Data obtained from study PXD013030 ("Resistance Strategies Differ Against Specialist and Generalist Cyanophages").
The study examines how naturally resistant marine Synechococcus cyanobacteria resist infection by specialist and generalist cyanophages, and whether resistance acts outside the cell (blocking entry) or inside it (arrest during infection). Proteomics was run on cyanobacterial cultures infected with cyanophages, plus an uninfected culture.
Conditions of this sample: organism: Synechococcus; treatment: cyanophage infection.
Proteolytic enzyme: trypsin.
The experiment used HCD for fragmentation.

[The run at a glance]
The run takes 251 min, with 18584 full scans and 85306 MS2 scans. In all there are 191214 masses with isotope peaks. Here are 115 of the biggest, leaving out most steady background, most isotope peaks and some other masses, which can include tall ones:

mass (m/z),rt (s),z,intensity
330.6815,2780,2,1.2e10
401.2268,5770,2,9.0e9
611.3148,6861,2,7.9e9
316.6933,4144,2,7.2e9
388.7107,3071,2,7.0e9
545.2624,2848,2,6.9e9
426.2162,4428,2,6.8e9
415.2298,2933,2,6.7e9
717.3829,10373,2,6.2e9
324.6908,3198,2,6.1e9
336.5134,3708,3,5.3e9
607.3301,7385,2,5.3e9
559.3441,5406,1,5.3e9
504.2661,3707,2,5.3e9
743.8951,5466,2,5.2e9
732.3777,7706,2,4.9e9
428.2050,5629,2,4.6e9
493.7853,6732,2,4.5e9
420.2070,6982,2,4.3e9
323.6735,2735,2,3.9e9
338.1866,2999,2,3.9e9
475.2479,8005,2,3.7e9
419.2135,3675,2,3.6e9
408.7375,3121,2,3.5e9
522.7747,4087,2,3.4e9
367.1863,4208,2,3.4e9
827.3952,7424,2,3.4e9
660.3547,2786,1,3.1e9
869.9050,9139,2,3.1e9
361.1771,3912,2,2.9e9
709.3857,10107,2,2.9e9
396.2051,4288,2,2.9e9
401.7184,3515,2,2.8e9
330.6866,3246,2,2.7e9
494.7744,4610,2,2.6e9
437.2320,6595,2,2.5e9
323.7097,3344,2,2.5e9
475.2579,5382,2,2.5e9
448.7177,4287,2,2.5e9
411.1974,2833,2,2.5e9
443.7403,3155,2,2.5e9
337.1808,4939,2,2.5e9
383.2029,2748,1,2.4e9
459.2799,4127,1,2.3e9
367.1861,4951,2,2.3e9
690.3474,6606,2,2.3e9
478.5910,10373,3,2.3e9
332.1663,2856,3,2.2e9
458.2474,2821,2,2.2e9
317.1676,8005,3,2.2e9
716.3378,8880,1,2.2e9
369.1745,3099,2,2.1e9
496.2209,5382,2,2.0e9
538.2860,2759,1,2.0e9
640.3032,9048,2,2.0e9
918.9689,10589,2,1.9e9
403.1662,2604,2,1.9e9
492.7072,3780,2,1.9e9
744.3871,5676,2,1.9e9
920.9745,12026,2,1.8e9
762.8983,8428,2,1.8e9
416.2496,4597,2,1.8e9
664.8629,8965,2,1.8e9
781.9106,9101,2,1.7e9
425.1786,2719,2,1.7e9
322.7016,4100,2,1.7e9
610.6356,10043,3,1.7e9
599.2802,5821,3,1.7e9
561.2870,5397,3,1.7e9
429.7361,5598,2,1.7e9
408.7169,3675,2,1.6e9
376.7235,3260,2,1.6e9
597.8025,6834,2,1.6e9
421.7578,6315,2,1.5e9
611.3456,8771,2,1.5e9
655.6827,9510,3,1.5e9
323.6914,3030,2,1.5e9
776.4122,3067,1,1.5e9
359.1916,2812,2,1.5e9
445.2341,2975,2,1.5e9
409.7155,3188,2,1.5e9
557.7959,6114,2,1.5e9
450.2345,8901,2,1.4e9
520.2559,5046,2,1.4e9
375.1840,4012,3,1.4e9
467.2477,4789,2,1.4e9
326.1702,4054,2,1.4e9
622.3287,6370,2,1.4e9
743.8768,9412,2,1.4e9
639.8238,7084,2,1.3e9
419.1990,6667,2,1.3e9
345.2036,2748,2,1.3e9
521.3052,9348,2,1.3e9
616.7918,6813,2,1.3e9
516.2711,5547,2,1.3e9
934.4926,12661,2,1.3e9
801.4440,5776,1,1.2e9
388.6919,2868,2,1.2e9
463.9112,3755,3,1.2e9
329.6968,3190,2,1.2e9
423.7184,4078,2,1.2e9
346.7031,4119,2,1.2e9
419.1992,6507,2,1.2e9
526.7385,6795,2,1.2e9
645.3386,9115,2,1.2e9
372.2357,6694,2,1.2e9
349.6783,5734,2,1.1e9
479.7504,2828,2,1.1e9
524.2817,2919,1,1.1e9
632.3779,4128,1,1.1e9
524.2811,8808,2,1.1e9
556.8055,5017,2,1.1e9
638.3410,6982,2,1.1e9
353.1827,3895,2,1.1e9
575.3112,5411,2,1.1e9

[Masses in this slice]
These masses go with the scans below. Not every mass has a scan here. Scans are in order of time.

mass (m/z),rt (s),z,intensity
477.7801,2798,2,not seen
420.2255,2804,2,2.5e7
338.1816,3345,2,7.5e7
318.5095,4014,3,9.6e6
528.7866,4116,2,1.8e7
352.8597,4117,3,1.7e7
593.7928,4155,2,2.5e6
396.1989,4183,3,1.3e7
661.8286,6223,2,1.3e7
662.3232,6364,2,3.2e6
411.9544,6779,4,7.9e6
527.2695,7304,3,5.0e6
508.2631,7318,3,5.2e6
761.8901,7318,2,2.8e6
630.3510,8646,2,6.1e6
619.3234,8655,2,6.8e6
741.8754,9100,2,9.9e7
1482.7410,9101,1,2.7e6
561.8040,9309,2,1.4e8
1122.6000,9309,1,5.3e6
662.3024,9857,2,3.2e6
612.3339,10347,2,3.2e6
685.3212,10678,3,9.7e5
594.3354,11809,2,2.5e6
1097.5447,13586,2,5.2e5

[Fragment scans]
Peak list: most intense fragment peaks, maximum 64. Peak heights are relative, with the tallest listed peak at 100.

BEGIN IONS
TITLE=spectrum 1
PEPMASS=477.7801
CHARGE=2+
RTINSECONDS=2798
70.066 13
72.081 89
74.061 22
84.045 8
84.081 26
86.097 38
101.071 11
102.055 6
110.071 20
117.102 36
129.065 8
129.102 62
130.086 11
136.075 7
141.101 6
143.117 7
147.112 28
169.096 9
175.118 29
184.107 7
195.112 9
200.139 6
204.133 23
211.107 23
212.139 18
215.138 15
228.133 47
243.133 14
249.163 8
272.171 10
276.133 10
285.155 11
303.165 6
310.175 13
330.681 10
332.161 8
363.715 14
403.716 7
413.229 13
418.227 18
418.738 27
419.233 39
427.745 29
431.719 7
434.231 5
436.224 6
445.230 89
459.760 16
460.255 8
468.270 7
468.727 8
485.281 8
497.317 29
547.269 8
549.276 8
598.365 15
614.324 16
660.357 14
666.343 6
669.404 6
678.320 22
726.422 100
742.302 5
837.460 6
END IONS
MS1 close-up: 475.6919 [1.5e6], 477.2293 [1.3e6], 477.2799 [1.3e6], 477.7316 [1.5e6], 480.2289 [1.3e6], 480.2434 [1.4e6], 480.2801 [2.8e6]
Best candidate: VQGATPKPR with an M+1 precursor, probability 99%
Marked peaks: 70.066: P immonium; 72.081: V immonium; 74.061: T immonium; 84.045: Q-17 immonium; 84.081: K-17 immonium; 101.071: Q immonium; 129.065: int(GA); 175.118: y1; 200.139: a2; 211.107: b2-17; 228.133: b2; 249.163: y4^2; 272.171: y2; 285.155: b3; 363.715: y7^2; 418.738: y8-18^2; 419.233: y8-17^2; 427.745: y8^2; 468.270: p-18^2; 497.317: y4; 598.365: y5; 669.404: y6; 726.422: y7; 837.460: y8-17

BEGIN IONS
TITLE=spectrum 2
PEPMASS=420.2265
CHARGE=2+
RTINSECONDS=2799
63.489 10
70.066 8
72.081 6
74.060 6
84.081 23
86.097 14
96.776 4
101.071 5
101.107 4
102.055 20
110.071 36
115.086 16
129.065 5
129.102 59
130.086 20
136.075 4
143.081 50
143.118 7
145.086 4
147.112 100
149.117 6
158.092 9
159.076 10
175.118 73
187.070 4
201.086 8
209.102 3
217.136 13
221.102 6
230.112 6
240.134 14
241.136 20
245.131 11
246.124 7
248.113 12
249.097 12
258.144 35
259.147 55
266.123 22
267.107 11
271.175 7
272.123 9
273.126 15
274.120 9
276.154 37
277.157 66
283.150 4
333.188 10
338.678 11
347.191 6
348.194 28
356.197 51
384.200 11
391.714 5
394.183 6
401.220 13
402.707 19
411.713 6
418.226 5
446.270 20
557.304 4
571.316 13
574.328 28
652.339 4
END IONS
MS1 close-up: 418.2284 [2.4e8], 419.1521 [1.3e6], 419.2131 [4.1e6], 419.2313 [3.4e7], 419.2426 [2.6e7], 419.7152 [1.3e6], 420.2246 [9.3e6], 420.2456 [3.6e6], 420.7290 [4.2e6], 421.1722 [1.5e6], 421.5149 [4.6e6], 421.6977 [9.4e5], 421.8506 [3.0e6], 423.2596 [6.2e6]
Best candidate: GAHQLSAR, probability 99%
Marked peaks: 86.097: L/I immonium; 101.071: a2; 110.071: H immonium; 129.065: b2; 158.092: y1-17; 175.118: y1; 245.131: b5-18^2; 248.113: b3-18; 266.123: b3; 333.188: y3; 347.191: y6-18^2; 356.197: y6^2; 391.714: y7^2; 394.183: b4; 411.713: p-17^2; 446.270: y4; 557.304: y5-17; 574.328: y5

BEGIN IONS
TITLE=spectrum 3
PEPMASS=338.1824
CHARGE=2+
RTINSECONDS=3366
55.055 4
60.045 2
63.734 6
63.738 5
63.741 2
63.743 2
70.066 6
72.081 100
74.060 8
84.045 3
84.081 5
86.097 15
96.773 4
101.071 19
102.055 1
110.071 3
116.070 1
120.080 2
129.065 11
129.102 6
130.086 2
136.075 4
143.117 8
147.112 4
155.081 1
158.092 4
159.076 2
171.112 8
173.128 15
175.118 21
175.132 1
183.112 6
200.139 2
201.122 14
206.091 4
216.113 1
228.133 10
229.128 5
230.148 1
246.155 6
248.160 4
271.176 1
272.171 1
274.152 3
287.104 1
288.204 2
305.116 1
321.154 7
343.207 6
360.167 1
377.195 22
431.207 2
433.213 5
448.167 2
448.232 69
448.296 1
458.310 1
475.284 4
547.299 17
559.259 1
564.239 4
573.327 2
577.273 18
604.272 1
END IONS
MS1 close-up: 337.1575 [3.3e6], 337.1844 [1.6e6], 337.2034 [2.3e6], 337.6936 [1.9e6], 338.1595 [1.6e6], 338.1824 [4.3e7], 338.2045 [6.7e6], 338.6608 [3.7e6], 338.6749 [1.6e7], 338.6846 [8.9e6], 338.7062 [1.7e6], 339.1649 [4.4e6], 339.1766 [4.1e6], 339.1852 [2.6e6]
Best candidate: GAVAMAR, probability 99%
Marked peaks: 72.081: V immonium; 101.071: a2; 129.065: b2; 143.117: int(AV-28); 158.092: y1-17; 171.112: int(AV); 175.118: y1; 200.139: a3; 228.133: b3; 229.128: y2-17; 246.155: y2; 274.152: y5^2; 360.167: y3-17; 377.195: y3; 431.207: y4-17; 448.232: y4; 547.299: y5

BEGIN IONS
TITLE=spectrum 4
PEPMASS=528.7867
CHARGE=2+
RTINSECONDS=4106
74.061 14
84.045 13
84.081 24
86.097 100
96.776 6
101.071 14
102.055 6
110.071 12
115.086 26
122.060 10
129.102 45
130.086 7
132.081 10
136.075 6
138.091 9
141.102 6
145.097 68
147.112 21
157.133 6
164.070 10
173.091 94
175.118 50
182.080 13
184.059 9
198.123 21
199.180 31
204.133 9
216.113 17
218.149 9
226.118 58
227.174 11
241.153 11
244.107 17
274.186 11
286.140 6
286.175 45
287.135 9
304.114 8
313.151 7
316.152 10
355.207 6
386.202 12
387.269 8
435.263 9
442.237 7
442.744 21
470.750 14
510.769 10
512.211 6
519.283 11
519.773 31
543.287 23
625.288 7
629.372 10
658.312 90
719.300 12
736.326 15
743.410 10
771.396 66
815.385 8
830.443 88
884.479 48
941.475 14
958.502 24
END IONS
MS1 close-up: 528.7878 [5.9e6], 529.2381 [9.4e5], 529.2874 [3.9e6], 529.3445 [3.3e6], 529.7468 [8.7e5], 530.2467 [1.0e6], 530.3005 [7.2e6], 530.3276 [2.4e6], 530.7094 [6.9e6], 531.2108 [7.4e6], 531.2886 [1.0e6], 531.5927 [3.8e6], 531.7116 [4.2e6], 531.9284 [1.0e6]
Best candidate: TALIDTSHAK, probability 99%
Marked peaks: 74.061: a1; 84.081: K-17 immonium; 86.097: L/I immonium; 110.071: H immonium; 129.102: y1-18; 130.086: y1-17; 145.097: a2; 147.112: y1; 173.091: b2; 199.180: int(LI-28); 218.149: y2; 227.174: int(LI); 286.175: b3; 304.114: int(DTS); 355.207: y3; 386.202: y7^2; 442.237: y4; 442.744: y8^2; 543.287: y5; 658.312: y6; 771.396: y7; 884.479: y8

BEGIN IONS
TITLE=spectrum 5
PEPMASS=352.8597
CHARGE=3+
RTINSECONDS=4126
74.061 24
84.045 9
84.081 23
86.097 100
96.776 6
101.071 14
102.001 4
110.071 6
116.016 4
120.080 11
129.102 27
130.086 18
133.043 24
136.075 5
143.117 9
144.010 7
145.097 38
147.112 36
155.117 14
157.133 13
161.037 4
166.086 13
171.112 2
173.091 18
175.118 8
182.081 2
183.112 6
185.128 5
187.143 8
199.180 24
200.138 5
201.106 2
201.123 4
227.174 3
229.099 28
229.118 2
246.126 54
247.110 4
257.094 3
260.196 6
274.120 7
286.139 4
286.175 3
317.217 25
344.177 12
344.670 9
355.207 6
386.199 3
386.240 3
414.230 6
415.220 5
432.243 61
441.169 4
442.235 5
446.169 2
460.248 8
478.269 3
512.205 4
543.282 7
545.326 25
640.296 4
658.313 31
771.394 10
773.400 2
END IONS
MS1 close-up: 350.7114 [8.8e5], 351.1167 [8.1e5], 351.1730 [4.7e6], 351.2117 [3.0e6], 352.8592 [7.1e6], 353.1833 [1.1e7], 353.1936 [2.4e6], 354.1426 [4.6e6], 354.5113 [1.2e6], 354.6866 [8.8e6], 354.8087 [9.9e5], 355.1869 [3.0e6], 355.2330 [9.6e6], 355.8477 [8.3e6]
Same neutral mass as scan 4, at another charge and at about the same time. The peaks in common include that scan's b3, y1, y3, y4, y5, y6, y7 and y7^2.
Best candidate: TALIDTSHAK, probability 99%
Marked peaks: 74.061: y1^2; 84.081: K-17 immonium; 86.097: L/I immonium; 110.071: H immonium; 129.102: y1-18; 130.086: y1-17; 145.097: a2; 147.112: y1; 173.091: b2; 200.138: y2-18; 201.123: y2-17; 286.175: b3; 355.207: y3; 386.199: y7^2; 441.169: int(DTSH); 442.235: y4; 478.269: y9^2; 543.282: y5; 640.296: y6-18; 658.313: y6; 771.394: y7

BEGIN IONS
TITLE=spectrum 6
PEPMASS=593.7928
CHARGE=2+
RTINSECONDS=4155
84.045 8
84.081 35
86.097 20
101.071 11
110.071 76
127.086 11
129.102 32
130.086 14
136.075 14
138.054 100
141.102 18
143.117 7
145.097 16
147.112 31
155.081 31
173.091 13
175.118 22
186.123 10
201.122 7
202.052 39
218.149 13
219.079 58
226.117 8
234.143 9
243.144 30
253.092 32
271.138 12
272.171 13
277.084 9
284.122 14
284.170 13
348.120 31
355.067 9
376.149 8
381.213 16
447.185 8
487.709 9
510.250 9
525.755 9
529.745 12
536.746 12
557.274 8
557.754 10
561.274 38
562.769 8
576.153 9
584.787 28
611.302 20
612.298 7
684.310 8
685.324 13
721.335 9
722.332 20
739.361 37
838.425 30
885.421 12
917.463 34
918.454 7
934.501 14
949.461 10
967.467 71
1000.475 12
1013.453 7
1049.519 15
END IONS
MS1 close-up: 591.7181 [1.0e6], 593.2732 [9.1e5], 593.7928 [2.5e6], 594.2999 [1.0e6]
Best candidate: HDSTFTLTHK, probability 90%
Marked peaks: 84.081: K-17 immonium; 86.097: L/I immonium; 110.071: H immonium; 129.102: y1-18; 130.086: y1-17; 147.112: y1; 253.092: b2; 284.170: y2; 584.787: p-18^2; 917.463: y8-17; 934.501: y8; 1049.519: y9

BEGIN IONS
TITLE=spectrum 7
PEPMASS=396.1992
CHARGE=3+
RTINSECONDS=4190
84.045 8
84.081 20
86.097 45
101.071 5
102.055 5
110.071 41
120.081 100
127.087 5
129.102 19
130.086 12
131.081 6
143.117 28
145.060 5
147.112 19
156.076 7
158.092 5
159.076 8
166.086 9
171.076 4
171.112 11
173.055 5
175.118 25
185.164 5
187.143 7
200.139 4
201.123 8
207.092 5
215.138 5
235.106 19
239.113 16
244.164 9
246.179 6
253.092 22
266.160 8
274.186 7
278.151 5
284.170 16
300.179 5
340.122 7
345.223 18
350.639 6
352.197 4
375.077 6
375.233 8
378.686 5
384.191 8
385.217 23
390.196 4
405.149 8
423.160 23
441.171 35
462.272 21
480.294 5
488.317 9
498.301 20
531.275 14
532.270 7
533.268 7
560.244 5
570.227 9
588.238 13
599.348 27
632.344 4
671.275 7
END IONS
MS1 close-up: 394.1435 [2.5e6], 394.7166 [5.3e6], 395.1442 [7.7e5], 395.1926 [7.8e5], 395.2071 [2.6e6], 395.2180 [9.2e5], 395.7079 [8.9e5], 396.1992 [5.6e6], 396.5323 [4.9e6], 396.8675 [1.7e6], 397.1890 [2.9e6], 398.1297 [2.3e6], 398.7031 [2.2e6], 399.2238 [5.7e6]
Same neutral mass as scan 6, at another charge. Recurring here: scan 6's b2, y1 and y2.
Best candidate: HDSTFTLTHK, probability 99%
Marked peaks: 84.081: K-17 immonium; 86.097: L/I immonium; 110.071: H immonium; 120.081: F immonium; 129.102: y1-18; 130.086: y1-17; 147.112: y1; 187.143: int(TL-28); 215.138: int(TL); 239.113: int(TH); 253.092: b2; 266.160: y2-18; 284.170: y2; 300.179: y5^2; 340.122: b3; 352.197: int(LTH); 385.217: y3; 390.196: p-18^3; 423.160: b4-18; 441.171: b4; 480.294: y4-18; 498.301: y4; 560.244: a5; 570.227: b5-18; 588.238: b5; 599.348: y5; 671.275: b6-18

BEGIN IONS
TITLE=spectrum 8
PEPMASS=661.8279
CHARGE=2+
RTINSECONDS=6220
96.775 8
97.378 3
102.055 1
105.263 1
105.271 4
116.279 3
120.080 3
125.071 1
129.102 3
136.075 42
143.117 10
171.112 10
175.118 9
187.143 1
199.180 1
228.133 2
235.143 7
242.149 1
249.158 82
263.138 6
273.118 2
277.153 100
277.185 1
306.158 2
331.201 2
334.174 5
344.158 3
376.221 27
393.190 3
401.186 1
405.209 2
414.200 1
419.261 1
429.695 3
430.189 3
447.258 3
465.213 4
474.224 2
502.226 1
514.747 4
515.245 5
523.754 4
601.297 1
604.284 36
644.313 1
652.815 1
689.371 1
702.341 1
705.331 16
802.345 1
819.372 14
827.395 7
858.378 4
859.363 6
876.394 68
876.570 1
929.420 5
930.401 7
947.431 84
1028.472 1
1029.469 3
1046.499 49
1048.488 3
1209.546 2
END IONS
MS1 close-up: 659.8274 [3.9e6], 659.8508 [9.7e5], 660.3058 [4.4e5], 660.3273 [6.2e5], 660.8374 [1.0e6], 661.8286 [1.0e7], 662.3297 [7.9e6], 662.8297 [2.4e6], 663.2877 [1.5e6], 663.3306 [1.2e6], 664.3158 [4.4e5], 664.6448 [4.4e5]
Best candidate: LYVAGNTPNSMR, probability 99%
Marked peaks: 136.075: Y immonium; 143.117: int(VA-28); 171.112: int(VA); 175.118: y1; 228.133: int(VAG); 235.143: int(YV-28); 249.158: a2; 263.138: int(YV); 273.118: int(GNT); 277.153: b2; 306.158: y2; 334.174: int(YVA); 344.158: int(AGNT); 376.221: b3; 393.190: y3; 401.186: y7-18^2; 419.261: a4; 429.695: y8-18^2; 430.189: y8-17^2; 447.258: b4; 465.213: y9-18^2; 474.224: y9^2; 514.747: y10-18^2; 515.245: y10-17^2; 523.754: y10^2; 601.297: b6-17; 604.284: y5; 652.815: p-18^2; 702.341: b7-17; 705.331: y6; 802.345: y7-17; 819.372: y7; 858.378: y8-18; 859.363: y8-17; 876.394: y8; 929.420: y9-18; 930.401: y9-17; 947.431: y9; 1029.469: y10-17; 1046.499: y10

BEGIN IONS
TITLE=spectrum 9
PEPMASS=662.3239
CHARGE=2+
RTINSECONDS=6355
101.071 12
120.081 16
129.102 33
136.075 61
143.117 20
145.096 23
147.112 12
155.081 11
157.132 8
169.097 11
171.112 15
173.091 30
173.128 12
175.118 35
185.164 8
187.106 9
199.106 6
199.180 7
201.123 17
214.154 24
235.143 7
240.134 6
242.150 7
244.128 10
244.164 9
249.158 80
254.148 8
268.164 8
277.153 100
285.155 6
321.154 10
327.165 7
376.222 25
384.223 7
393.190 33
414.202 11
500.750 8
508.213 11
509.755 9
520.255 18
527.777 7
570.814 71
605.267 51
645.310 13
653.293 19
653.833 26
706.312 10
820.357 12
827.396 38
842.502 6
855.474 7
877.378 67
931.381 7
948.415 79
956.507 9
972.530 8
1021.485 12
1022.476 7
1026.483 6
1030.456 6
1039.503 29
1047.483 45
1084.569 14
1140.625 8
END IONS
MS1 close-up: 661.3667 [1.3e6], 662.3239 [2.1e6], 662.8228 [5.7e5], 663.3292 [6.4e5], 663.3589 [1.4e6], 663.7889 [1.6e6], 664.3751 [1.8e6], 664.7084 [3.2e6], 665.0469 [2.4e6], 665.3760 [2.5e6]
Against scan 8, the neutral mass is about 0.99 Da heavier. The peaks in common include that scan's b2, b3, y1 and y3. Shifted by that mass: scan 8's y5 to 605.267, y6 to 706.312, y7 to 820.357, y8 to 877.378, y9 to 948.415.
Best candidate: LYVAGNTPN[Deamidated]SMR, probability 99%
Marked peaks: 136.075: Y immonium; 143.117: int(VA-28); 171.112: int(VA); 175.118: y1; 199.106: int(TP); 249.158: a2; 277.153: b2; 376.222: b3; 393.190: y3; 508.213: y4; 605.267: y5; 706.312: y6; 820.357: y7; 877.378: y8; 931.381: y9-17; 948.415: y9; 1030.456: y10-17; 1047.483: y10

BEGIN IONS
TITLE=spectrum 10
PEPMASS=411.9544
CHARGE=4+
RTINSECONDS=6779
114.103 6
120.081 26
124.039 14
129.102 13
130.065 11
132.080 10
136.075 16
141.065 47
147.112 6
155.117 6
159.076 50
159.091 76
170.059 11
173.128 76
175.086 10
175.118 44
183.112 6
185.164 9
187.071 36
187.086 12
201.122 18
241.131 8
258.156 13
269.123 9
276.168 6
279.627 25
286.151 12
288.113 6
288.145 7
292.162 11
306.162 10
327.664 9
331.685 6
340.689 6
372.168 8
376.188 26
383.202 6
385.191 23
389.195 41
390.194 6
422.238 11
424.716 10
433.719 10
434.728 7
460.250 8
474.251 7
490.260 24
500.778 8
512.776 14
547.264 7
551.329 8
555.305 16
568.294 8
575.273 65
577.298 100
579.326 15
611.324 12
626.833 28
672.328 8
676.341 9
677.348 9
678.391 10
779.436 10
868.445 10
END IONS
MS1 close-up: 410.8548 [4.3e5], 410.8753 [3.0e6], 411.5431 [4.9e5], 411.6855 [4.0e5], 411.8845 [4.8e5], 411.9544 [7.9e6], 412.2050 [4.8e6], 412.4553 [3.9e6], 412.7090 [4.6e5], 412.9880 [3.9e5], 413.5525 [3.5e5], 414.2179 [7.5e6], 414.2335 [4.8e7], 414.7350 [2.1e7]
Best candidate: none found

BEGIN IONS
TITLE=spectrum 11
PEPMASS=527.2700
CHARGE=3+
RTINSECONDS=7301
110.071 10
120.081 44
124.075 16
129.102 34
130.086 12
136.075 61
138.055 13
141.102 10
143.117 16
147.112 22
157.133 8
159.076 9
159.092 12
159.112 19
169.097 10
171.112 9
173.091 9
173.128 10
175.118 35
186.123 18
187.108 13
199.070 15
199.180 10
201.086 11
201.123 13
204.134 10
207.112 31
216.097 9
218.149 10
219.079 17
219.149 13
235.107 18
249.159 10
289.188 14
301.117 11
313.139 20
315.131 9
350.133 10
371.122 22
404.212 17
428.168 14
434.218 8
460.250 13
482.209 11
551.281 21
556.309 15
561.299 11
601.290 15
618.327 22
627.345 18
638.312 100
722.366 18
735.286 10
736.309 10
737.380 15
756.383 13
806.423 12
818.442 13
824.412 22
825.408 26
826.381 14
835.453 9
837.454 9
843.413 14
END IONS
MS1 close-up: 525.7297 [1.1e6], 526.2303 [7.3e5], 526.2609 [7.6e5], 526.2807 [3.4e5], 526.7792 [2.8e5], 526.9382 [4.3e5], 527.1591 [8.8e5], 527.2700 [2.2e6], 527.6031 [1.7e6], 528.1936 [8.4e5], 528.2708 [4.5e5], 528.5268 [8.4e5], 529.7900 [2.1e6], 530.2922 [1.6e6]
Best candidate: GLK[Carbamidomethyl]AEAESVSFDAAK, probability 50% / GLKAE[Carbamidomethyl]AESVSFDAAK, probability 10% / [Carbamidomethyl]-GLKAEAESVSFDAAK, probability 10%
The site of the modification is ambiguous.
Marked peaks (best match): 120.081: F immonium; 129.102: y1-18; 130.086: y1-17; 143.117: a2; 147.112: y1; 171.112: b2; 201.123: y2-17; 218.149: y2; 289.188: y3; 350.133: int(SFD); 404.212: y4; 551.281: y5; 556.309: b5; 627.345: b6; 638.312: y6; 737.380: y7; 756.383: b7; 824.412: y8; 825.408: b8-18; 843.413: b8

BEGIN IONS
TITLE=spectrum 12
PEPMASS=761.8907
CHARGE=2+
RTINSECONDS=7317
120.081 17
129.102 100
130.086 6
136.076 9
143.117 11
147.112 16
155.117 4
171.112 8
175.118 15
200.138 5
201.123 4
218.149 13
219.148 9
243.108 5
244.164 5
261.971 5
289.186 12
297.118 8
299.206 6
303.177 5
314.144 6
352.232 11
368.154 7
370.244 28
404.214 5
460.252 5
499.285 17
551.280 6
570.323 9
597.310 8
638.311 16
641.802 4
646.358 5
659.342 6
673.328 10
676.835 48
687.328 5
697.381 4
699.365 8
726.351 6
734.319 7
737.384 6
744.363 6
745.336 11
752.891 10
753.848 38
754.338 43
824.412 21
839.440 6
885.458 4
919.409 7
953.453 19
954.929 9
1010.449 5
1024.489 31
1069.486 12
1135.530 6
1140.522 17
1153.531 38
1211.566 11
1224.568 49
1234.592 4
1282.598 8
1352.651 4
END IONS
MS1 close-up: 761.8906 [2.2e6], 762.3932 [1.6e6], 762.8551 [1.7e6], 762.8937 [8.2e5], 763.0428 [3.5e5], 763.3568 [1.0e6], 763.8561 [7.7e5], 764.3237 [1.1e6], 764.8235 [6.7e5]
Best candidate: GLKAEAESVSFDAAK, probability 99%
Marked peaks: 120.081: F immonium; 129.102: y1-18; 130.086: y1-17; 143.117: a2; 147.112: y1; 171.112: b2; 200.138: y2-18; 201.123: y2-17; 218.149: y2; 289.186: y3; 299.206: b3; 352.232: b4-18; 370.244: b4; 404.214: y4; 499.285: b5; 551.280: y5; 570.323: b6; 638.311: y6; 676.835: y13^2; 699.365: b7; 737.384: y7; 824.412: y8; 885.458: b9; 953.453: y9; 1024.489: y10; 1135.530: y11-18; 1153.531: y11; 1224.568: y12; 1234.592: b12; 1352.651: y13

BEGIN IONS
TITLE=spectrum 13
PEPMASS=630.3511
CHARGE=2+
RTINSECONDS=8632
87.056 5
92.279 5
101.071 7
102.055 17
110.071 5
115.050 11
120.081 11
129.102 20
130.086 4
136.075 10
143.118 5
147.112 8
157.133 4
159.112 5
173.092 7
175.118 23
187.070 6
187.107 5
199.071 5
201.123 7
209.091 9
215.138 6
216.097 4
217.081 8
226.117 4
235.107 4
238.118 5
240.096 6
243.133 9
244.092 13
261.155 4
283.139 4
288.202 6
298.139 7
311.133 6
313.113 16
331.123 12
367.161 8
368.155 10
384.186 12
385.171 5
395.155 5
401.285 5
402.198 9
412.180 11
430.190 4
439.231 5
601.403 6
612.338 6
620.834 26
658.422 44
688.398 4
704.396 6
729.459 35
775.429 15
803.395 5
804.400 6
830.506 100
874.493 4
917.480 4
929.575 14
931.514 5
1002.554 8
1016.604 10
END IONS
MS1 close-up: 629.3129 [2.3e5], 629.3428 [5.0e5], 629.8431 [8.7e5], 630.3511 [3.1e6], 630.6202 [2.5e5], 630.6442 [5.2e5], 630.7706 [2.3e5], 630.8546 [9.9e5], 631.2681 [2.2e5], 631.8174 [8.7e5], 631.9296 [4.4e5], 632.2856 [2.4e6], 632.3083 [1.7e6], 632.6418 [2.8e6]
Best candidate: GGESVTAGSILIR, probability 99%
Marked peaks: 87.056: a2; 102.055: E immonium; 115.050: b2; 159.112: int(SV-28); 173.092: int(TA); 175.118: y1; 187.070: int(GE); 187.107: int(SV); 199.071: int(ES-18); 201.123: int(VT); 216.097: a3; 217.081: int(ES); 244.092: b3; 288.202: y2; 313.113: b4-18; 331.123: b4; 401.285: y3; 402.198: a5; 412.180: b5-18; 430.190: b5; 601.403: y5; 658.422: y6; 729.459: y7; 830.506: y8; 929.575: y9; 1016.604: y10

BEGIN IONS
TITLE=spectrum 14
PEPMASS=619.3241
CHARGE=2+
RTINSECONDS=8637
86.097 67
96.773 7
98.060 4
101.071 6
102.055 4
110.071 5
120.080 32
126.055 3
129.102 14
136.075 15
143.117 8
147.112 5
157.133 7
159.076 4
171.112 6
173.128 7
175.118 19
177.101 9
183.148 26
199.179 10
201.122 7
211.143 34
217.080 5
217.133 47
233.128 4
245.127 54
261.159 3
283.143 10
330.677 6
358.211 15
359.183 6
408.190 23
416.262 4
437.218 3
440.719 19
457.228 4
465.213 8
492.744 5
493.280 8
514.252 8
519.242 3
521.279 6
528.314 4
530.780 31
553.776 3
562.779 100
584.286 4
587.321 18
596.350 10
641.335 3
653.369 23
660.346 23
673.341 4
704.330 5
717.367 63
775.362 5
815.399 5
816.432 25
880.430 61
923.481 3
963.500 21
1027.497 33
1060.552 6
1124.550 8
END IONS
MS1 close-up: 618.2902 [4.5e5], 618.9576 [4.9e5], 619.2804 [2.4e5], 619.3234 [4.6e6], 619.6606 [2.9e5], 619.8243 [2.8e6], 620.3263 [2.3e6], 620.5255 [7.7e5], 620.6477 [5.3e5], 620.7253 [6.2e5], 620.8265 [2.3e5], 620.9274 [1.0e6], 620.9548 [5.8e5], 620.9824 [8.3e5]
Best candidate: IPFYGPM[Oxidation]AAVR, probability 99%
Marked peaks: 86.097: L/I immonium; 120.080: F immonium; 136.075: Y immonium; 143.117: int(AV-28); 171.112: int(AV); 175.118: y1; 183.148: a2; 211.143: b2; 217.133: int(PF-28); 245.127: int(PF); 330.677: y6^2; 358.211: b3; 359.183: y7^2; 408.190: int(PFY); 416.262: y4; 440.719: y8^2; 465.213: int(PFYG); 514.252: y9^2; 530.780: y10-64^2; 562.779: y10^2; 587.321: p-64^2; 596.350: y6-64; 653.369: y7-64; 660.346: y6; 717.367: y7; 816.432: y8-64; 880.430: y8; 963.500: y9-64; 1027.497: y9; 1060.552: y10-64; 1124.550: y10

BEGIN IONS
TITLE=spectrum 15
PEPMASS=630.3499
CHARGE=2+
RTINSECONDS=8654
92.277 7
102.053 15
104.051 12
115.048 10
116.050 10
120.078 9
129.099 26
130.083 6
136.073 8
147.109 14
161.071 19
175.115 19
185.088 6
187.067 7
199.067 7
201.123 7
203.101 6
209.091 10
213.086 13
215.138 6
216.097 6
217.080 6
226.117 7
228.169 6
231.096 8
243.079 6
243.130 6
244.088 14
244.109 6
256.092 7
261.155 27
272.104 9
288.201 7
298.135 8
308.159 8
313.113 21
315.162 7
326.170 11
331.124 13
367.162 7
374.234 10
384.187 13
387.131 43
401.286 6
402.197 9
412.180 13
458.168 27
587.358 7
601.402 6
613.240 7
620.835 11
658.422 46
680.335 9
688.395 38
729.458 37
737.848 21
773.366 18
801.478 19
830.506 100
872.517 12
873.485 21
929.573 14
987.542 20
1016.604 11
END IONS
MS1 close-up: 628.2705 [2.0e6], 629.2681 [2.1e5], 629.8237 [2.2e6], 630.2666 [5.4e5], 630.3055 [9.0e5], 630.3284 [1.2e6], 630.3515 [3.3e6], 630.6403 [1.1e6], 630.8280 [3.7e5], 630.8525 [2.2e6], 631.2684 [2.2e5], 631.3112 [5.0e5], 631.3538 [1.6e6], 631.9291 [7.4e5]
The same precursor as scan 13 and at about the same time. Recurring here: that scan's y2, y3, y5, y6, y7, y8, y9 and y10.
Best candidate: GGESVTAGSILIR, probability 99%
Marked peaks: 216.097: a3; 244.088: b3; 288.201: y2; 313.113: b4-18; 331.124: b4; 401.286: y3; 412.180: b5-18; 601.402: y5; 658.422: y6; 729.458: y7; 830.506: y8; 929.573: y9; 1016.604: y10

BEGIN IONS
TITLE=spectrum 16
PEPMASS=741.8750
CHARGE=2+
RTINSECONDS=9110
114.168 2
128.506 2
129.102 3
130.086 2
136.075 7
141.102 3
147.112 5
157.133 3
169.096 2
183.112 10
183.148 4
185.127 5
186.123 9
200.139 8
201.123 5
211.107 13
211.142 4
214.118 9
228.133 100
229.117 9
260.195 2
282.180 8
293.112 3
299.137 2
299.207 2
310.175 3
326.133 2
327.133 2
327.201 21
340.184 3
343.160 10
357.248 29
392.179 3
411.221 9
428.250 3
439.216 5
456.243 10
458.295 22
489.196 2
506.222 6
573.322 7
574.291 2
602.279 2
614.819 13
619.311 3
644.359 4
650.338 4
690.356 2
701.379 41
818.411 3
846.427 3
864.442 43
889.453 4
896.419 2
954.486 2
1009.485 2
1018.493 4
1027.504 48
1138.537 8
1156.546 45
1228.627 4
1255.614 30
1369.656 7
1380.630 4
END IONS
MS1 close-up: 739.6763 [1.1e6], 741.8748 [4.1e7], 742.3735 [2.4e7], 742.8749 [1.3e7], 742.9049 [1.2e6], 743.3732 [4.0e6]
Best candidate: INVEYYGADTPLK, probability 99%
Marked peaks: 129.102: y1-18; 130.086: y1-17; 136.075: Y immonium; 147.112: y1; 183.148: int(PL-28); 186.123: int(NV-28); 200.139: a2; 201.123: int(VE-28); 211.107: b2-17; 211.142: int(PL); 214.118: int(NV); 228.133: b2; 229.117: int(VE); 260.195: y2; 293.112: int(EY); 299.137: int(YY-28); 299.207: a3; 310.175: b3-17; 327.133: int(YY); 327.201: b3; 343.160: int(NVE); 357.248: y3; 392.179: int(VEY); 428.250: a4; 439.216: b4-17; 456.243: b4; 458.295: y4; 506.222: int(NVEY); 573.322: y5; 602.279: b5-17; 619.311: b5; 644.359: y6; 701.379: y7; 846.427: y8-18; 864.442: y8; 1009.485: y9-18; 1027.504: y9; 1138.537: y10-18; 1156.546: y10; 1255.614: y11; 1369.656: y12

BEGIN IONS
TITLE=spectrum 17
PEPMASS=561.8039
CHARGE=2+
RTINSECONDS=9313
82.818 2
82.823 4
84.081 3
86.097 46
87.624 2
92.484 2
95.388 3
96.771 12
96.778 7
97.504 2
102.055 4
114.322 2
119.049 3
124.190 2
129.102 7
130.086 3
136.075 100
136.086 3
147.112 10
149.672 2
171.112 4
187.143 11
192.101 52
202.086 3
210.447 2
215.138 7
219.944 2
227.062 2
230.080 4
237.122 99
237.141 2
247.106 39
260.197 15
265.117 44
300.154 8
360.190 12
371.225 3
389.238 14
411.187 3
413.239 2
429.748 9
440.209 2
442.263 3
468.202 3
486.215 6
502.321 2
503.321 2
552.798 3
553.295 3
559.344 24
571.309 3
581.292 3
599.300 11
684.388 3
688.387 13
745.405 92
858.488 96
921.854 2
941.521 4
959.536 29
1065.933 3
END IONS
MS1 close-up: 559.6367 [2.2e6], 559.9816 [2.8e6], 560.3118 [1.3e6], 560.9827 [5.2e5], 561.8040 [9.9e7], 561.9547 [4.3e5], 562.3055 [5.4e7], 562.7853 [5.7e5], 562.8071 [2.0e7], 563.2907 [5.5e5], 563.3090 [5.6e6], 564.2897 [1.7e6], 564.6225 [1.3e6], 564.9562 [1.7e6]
Best candidate: YTLGEGIEIK, probability 99%
Marked peaks: 84.081: K-17 immonium; 86.097: L/I immonium; 102.055: E immonium; 129.102: y1-18; 130.086: y1-17; 136.075: Y immonium; 147.112: y1; 171.112: int(LG); 187.143: int(TL-28); 215.138: int(TL); 237.122: a2; 247.106: b2-18; 260.197: y2; 265.117: b2; 300.154: int(LGE); 360.190: b3-18; 371.225: y3-18; 389.238: y3; 413.239: int(GIEI); 429.748: y8^2; 502.321: y4; 552.798: p-18^2; 553.295: p-17^2; 559.344: y5; 688.387: y6; 745.405: y7; 858.488: y8; 941.521: y9-18; 959.536: y9

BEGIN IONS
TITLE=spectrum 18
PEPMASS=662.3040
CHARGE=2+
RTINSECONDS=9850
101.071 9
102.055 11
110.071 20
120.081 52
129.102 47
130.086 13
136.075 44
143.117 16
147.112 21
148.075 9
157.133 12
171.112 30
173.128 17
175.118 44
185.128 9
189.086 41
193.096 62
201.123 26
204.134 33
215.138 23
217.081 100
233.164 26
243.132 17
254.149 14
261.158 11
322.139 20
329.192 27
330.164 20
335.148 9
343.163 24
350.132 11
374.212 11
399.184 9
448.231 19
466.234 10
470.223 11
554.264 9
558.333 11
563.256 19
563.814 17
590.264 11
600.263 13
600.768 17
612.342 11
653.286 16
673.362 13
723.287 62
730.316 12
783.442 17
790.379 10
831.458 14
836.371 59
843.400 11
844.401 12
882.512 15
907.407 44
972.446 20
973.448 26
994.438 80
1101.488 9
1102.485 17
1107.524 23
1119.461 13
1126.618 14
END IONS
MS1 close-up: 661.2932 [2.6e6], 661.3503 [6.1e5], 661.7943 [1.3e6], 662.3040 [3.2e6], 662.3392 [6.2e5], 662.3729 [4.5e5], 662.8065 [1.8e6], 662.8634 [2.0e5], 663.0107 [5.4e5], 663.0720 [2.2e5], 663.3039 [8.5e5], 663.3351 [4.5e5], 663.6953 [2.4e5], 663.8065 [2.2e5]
Best candidate: SELSALC[Carbamidomethyl]DLC[Carbamidomethyl]R, probability 99%
Marked peaks: 102.055: E immonium; 175.118: y1; 189.086: a2; 217.081: b2; 330.164: b3; 335.148: y2; 399.184: b4-18; 448.231: y3; 470.223: b5-18; 554.264: y9^2; 563.256: y4; 723.287: y5; 836.371: y6; 907.407: y7; 994.438: y8; 1107.524: y9

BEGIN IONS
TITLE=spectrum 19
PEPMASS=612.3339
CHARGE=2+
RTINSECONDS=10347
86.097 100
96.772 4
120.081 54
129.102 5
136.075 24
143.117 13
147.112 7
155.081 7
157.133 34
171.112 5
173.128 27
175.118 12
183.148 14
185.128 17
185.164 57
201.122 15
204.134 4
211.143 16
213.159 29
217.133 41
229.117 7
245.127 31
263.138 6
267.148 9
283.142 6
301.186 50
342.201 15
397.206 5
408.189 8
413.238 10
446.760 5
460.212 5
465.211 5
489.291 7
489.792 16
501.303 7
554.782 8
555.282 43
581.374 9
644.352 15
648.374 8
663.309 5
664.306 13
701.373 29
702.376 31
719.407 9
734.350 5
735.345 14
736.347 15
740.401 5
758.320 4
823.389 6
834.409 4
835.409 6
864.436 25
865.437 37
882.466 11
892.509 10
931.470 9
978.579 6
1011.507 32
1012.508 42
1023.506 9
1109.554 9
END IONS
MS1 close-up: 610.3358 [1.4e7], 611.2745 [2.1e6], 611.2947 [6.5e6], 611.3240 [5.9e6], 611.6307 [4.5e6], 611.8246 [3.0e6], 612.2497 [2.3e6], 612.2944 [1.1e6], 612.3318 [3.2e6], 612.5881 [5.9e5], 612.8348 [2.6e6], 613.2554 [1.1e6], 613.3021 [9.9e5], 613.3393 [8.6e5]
Best candidate: IPFYGPMAAVR with an M+2 precursor, probability 90%
Marked peaks: 86.097: L/I immonium; 120.081: F immonium; 136.075: Y immonium; 175.118: y1; 183.148: a2; 211.143: b2; 408.189: int(PFY); 465.211: int(PFYG); 554.782: y10^2; 555.282: y10^2 M+1; 644.352: y6; 701.373: y7; 702.376: y7 M+1; 864.436: y8; 865.437: y8 M+1; 1011.507: y9; 1012.508: y9 M+1

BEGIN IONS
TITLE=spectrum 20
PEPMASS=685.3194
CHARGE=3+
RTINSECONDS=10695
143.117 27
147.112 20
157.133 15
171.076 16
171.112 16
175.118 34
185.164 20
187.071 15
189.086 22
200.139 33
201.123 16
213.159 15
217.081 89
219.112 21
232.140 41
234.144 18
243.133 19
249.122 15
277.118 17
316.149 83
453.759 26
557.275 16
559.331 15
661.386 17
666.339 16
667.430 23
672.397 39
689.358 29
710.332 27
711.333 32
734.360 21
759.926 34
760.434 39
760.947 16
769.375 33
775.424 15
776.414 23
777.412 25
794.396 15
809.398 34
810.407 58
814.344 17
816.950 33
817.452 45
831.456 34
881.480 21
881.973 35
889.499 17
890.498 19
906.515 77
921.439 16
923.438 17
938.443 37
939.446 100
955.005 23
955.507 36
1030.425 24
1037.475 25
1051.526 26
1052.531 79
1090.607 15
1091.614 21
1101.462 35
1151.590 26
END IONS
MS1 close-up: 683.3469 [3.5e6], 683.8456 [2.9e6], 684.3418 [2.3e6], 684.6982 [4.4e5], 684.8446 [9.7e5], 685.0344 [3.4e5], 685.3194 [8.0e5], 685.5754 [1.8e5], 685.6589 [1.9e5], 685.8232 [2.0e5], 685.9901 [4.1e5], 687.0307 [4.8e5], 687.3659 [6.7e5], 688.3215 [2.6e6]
Best candidate: no confident match

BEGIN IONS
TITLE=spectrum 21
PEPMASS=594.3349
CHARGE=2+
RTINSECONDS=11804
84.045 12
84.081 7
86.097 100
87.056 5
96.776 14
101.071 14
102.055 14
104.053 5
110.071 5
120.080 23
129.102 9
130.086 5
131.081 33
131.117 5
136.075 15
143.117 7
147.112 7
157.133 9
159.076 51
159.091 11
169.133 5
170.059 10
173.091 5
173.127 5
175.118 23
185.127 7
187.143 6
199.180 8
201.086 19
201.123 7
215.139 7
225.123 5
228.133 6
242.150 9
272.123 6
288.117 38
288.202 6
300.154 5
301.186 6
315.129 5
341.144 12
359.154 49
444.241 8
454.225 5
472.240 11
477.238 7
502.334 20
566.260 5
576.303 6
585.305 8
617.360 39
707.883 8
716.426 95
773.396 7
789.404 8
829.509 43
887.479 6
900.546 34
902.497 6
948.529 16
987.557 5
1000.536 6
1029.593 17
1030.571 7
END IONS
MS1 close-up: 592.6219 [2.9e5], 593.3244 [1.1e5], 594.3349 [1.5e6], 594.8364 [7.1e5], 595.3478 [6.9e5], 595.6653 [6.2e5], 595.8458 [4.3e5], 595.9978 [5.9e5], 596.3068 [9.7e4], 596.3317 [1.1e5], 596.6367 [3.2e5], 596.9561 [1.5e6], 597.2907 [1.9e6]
Best candidate: SAEAIVDTILR, probability 99%
Marked peaks: 84.045: E-18 immonium; 86.097: L/I immonium; 102.055: E immonium; 131.081: a2; 157.133: int(AI-28); 159.076: b2; 173.091: int(AE-28); 175.118: y1; 185.127: int(AI); 187.143: int(TI-28); 201.086: int(AE); 215.139: int(TI); 272.123: int(AEA); 288.117: b3; 288.202: y2; 341.144: b4-18; 359.154: b4; 444.241: a5; 454.225: b5-18; 472.240: b5; 502.334: y4; 617.360: y5; 716.426: y6; 829.509: y7; 900.546: y8; 1029.593: y9

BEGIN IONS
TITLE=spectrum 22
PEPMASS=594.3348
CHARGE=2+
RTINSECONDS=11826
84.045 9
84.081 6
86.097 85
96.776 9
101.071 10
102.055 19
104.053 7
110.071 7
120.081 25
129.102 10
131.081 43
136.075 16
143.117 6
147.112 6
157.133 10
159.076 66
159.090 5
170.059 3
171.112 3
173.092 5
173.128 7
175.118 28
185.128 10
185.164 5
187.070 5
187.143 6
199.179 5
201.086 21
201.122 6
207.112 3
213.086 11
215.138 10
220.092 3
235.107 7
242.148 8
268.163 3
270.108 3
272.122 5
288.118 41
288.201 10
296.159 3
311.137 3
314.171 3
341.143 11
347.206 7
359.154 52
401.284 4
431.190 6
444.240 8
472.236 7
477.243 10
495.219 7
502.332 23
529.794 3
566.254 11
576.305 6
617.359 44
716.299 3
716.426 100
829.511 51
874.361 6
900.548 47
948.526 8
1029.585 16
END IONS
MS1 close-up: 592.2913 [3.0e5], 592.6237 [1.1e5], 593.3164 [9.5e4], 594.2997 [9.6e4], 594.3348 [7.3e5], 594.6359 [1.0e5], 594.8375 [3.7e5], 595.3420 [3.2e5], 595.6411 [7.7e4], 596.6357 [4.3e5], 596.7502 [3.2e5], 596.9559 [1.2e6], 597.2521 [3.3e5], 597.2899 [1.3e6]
The same precursor as scan 21 and at about the same time. Recurring here: scan 21's y1, y2, y4, y5, y6, y7, y8 and y9.
Best candidate: SAEAIVDTILR, probability 99%
Marked peaks: 84.045: E-18 immonium; 86.097: L/I immonium; 102.055: E immonium; 131.081: a2; 157.133: int(AI-28); 159.076: b2; 173.092: int(AE-28); 175.118: y1; 185.128: int(AI); 187.143: int(TI-28); 201.086: int(AE); 215.138: int(TI); 270.108: b3-18; 272.122: int(AEA); 288.118: b3; 288.201: y2; 296.159: int(EAI-18); 314.171: int(EAI); 341.143: b4-18; 359.154: b4; 401.284: y3; 444.240: a5; 472.236: b5; 502.332: y4; 617.359: y5; 716.426: y6; 829.511: y7; 900.548: y8; 1029.585: y9

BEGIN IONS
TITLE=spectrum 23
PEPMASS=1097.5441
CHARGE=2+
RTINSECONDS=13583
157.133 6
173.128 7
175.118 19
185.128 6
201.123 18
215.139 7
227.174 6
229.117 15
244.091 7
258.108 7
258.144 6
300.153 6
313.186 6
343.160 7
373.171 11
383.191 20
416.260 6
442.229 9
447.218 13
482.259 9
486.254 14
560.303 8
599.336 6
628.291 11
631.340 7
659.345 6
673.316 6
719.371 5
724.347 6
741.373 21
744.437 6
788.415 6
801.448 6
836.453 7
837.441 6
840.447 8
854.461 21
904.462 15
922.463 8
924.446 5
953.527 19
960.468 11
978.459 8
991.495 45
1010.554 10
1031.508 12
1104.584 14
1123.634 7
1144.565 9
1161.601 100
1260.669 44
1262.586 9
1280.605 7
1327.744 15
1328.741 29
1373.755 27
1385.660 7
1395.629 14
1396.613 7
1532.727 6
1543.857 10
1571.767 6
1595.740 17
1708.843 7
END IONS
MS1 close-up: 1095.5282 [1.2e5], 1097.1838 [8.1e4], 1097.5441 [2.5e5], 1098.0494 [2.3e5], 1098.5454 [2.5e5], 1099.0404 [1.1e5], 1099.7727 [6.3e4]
Best candidate: TGVDIISLDW[Oxidation]TVDM[Oxidation]AEGLAR, probability 35%
Marked peaks: 175.118: y1; 258.144: b3; 373.171: b4; 416.260: y4; 486.254: b5; 599.336: b6; 960.468: y17-17^2; 1262.586: y11-18; 1280.605: y11; 1395.629: y12; 1595.740: y14

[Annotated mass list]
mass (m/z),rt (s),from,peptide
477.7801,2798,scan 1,VQGATPKPR with an M+1 precursor
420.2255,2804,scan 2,GAHQLSAR
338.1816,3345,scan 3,GAVAMAR
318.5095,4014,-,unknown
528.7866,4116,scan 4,TALIDTSHAK
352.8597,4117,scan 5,TALIDTSHAK
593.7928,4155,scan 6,HDSTFTLTHK
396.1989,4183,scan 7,HDSTFTLTHK
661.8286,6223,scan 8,LYVAGNTPNSMR
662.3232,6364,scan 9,LYVAGNTPN[Deamidated]SMR
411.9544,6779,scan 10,unknown
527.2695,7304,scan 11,GLK[Carbamidomethyl]AEAESVSFDAAK (uncertain)
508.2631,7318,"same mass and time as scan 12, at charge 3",GLKAEAESVSFDAAK
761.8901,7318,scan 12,GLKAEAESVSFDAAK
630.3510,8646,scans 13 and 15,GGESVTAGSILIR
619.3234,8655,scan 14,IPFYGPM[Oxidation]AAVR
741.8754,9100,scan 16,INVEYYGADTPLK
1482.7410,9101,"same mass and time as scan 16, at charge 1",INVEYYGADTPLK
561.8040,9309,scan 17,YTLGEGIEIK
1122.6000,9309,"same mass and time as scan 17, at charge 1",YTLGEGIEIK
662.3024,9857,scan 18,SELSALC[Carbamidomethyl]DLC[Carbamidomethyl]R
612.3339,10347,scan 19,IPFYGPMAAVR with an M+2 precursor
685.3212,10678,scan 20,unknown
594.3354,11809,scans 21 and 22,SAEAIVDTILR
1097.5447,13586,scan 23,TGVDIISLDW[Oxidation]TVDM[Oxidation]AEGLAR (only a guess)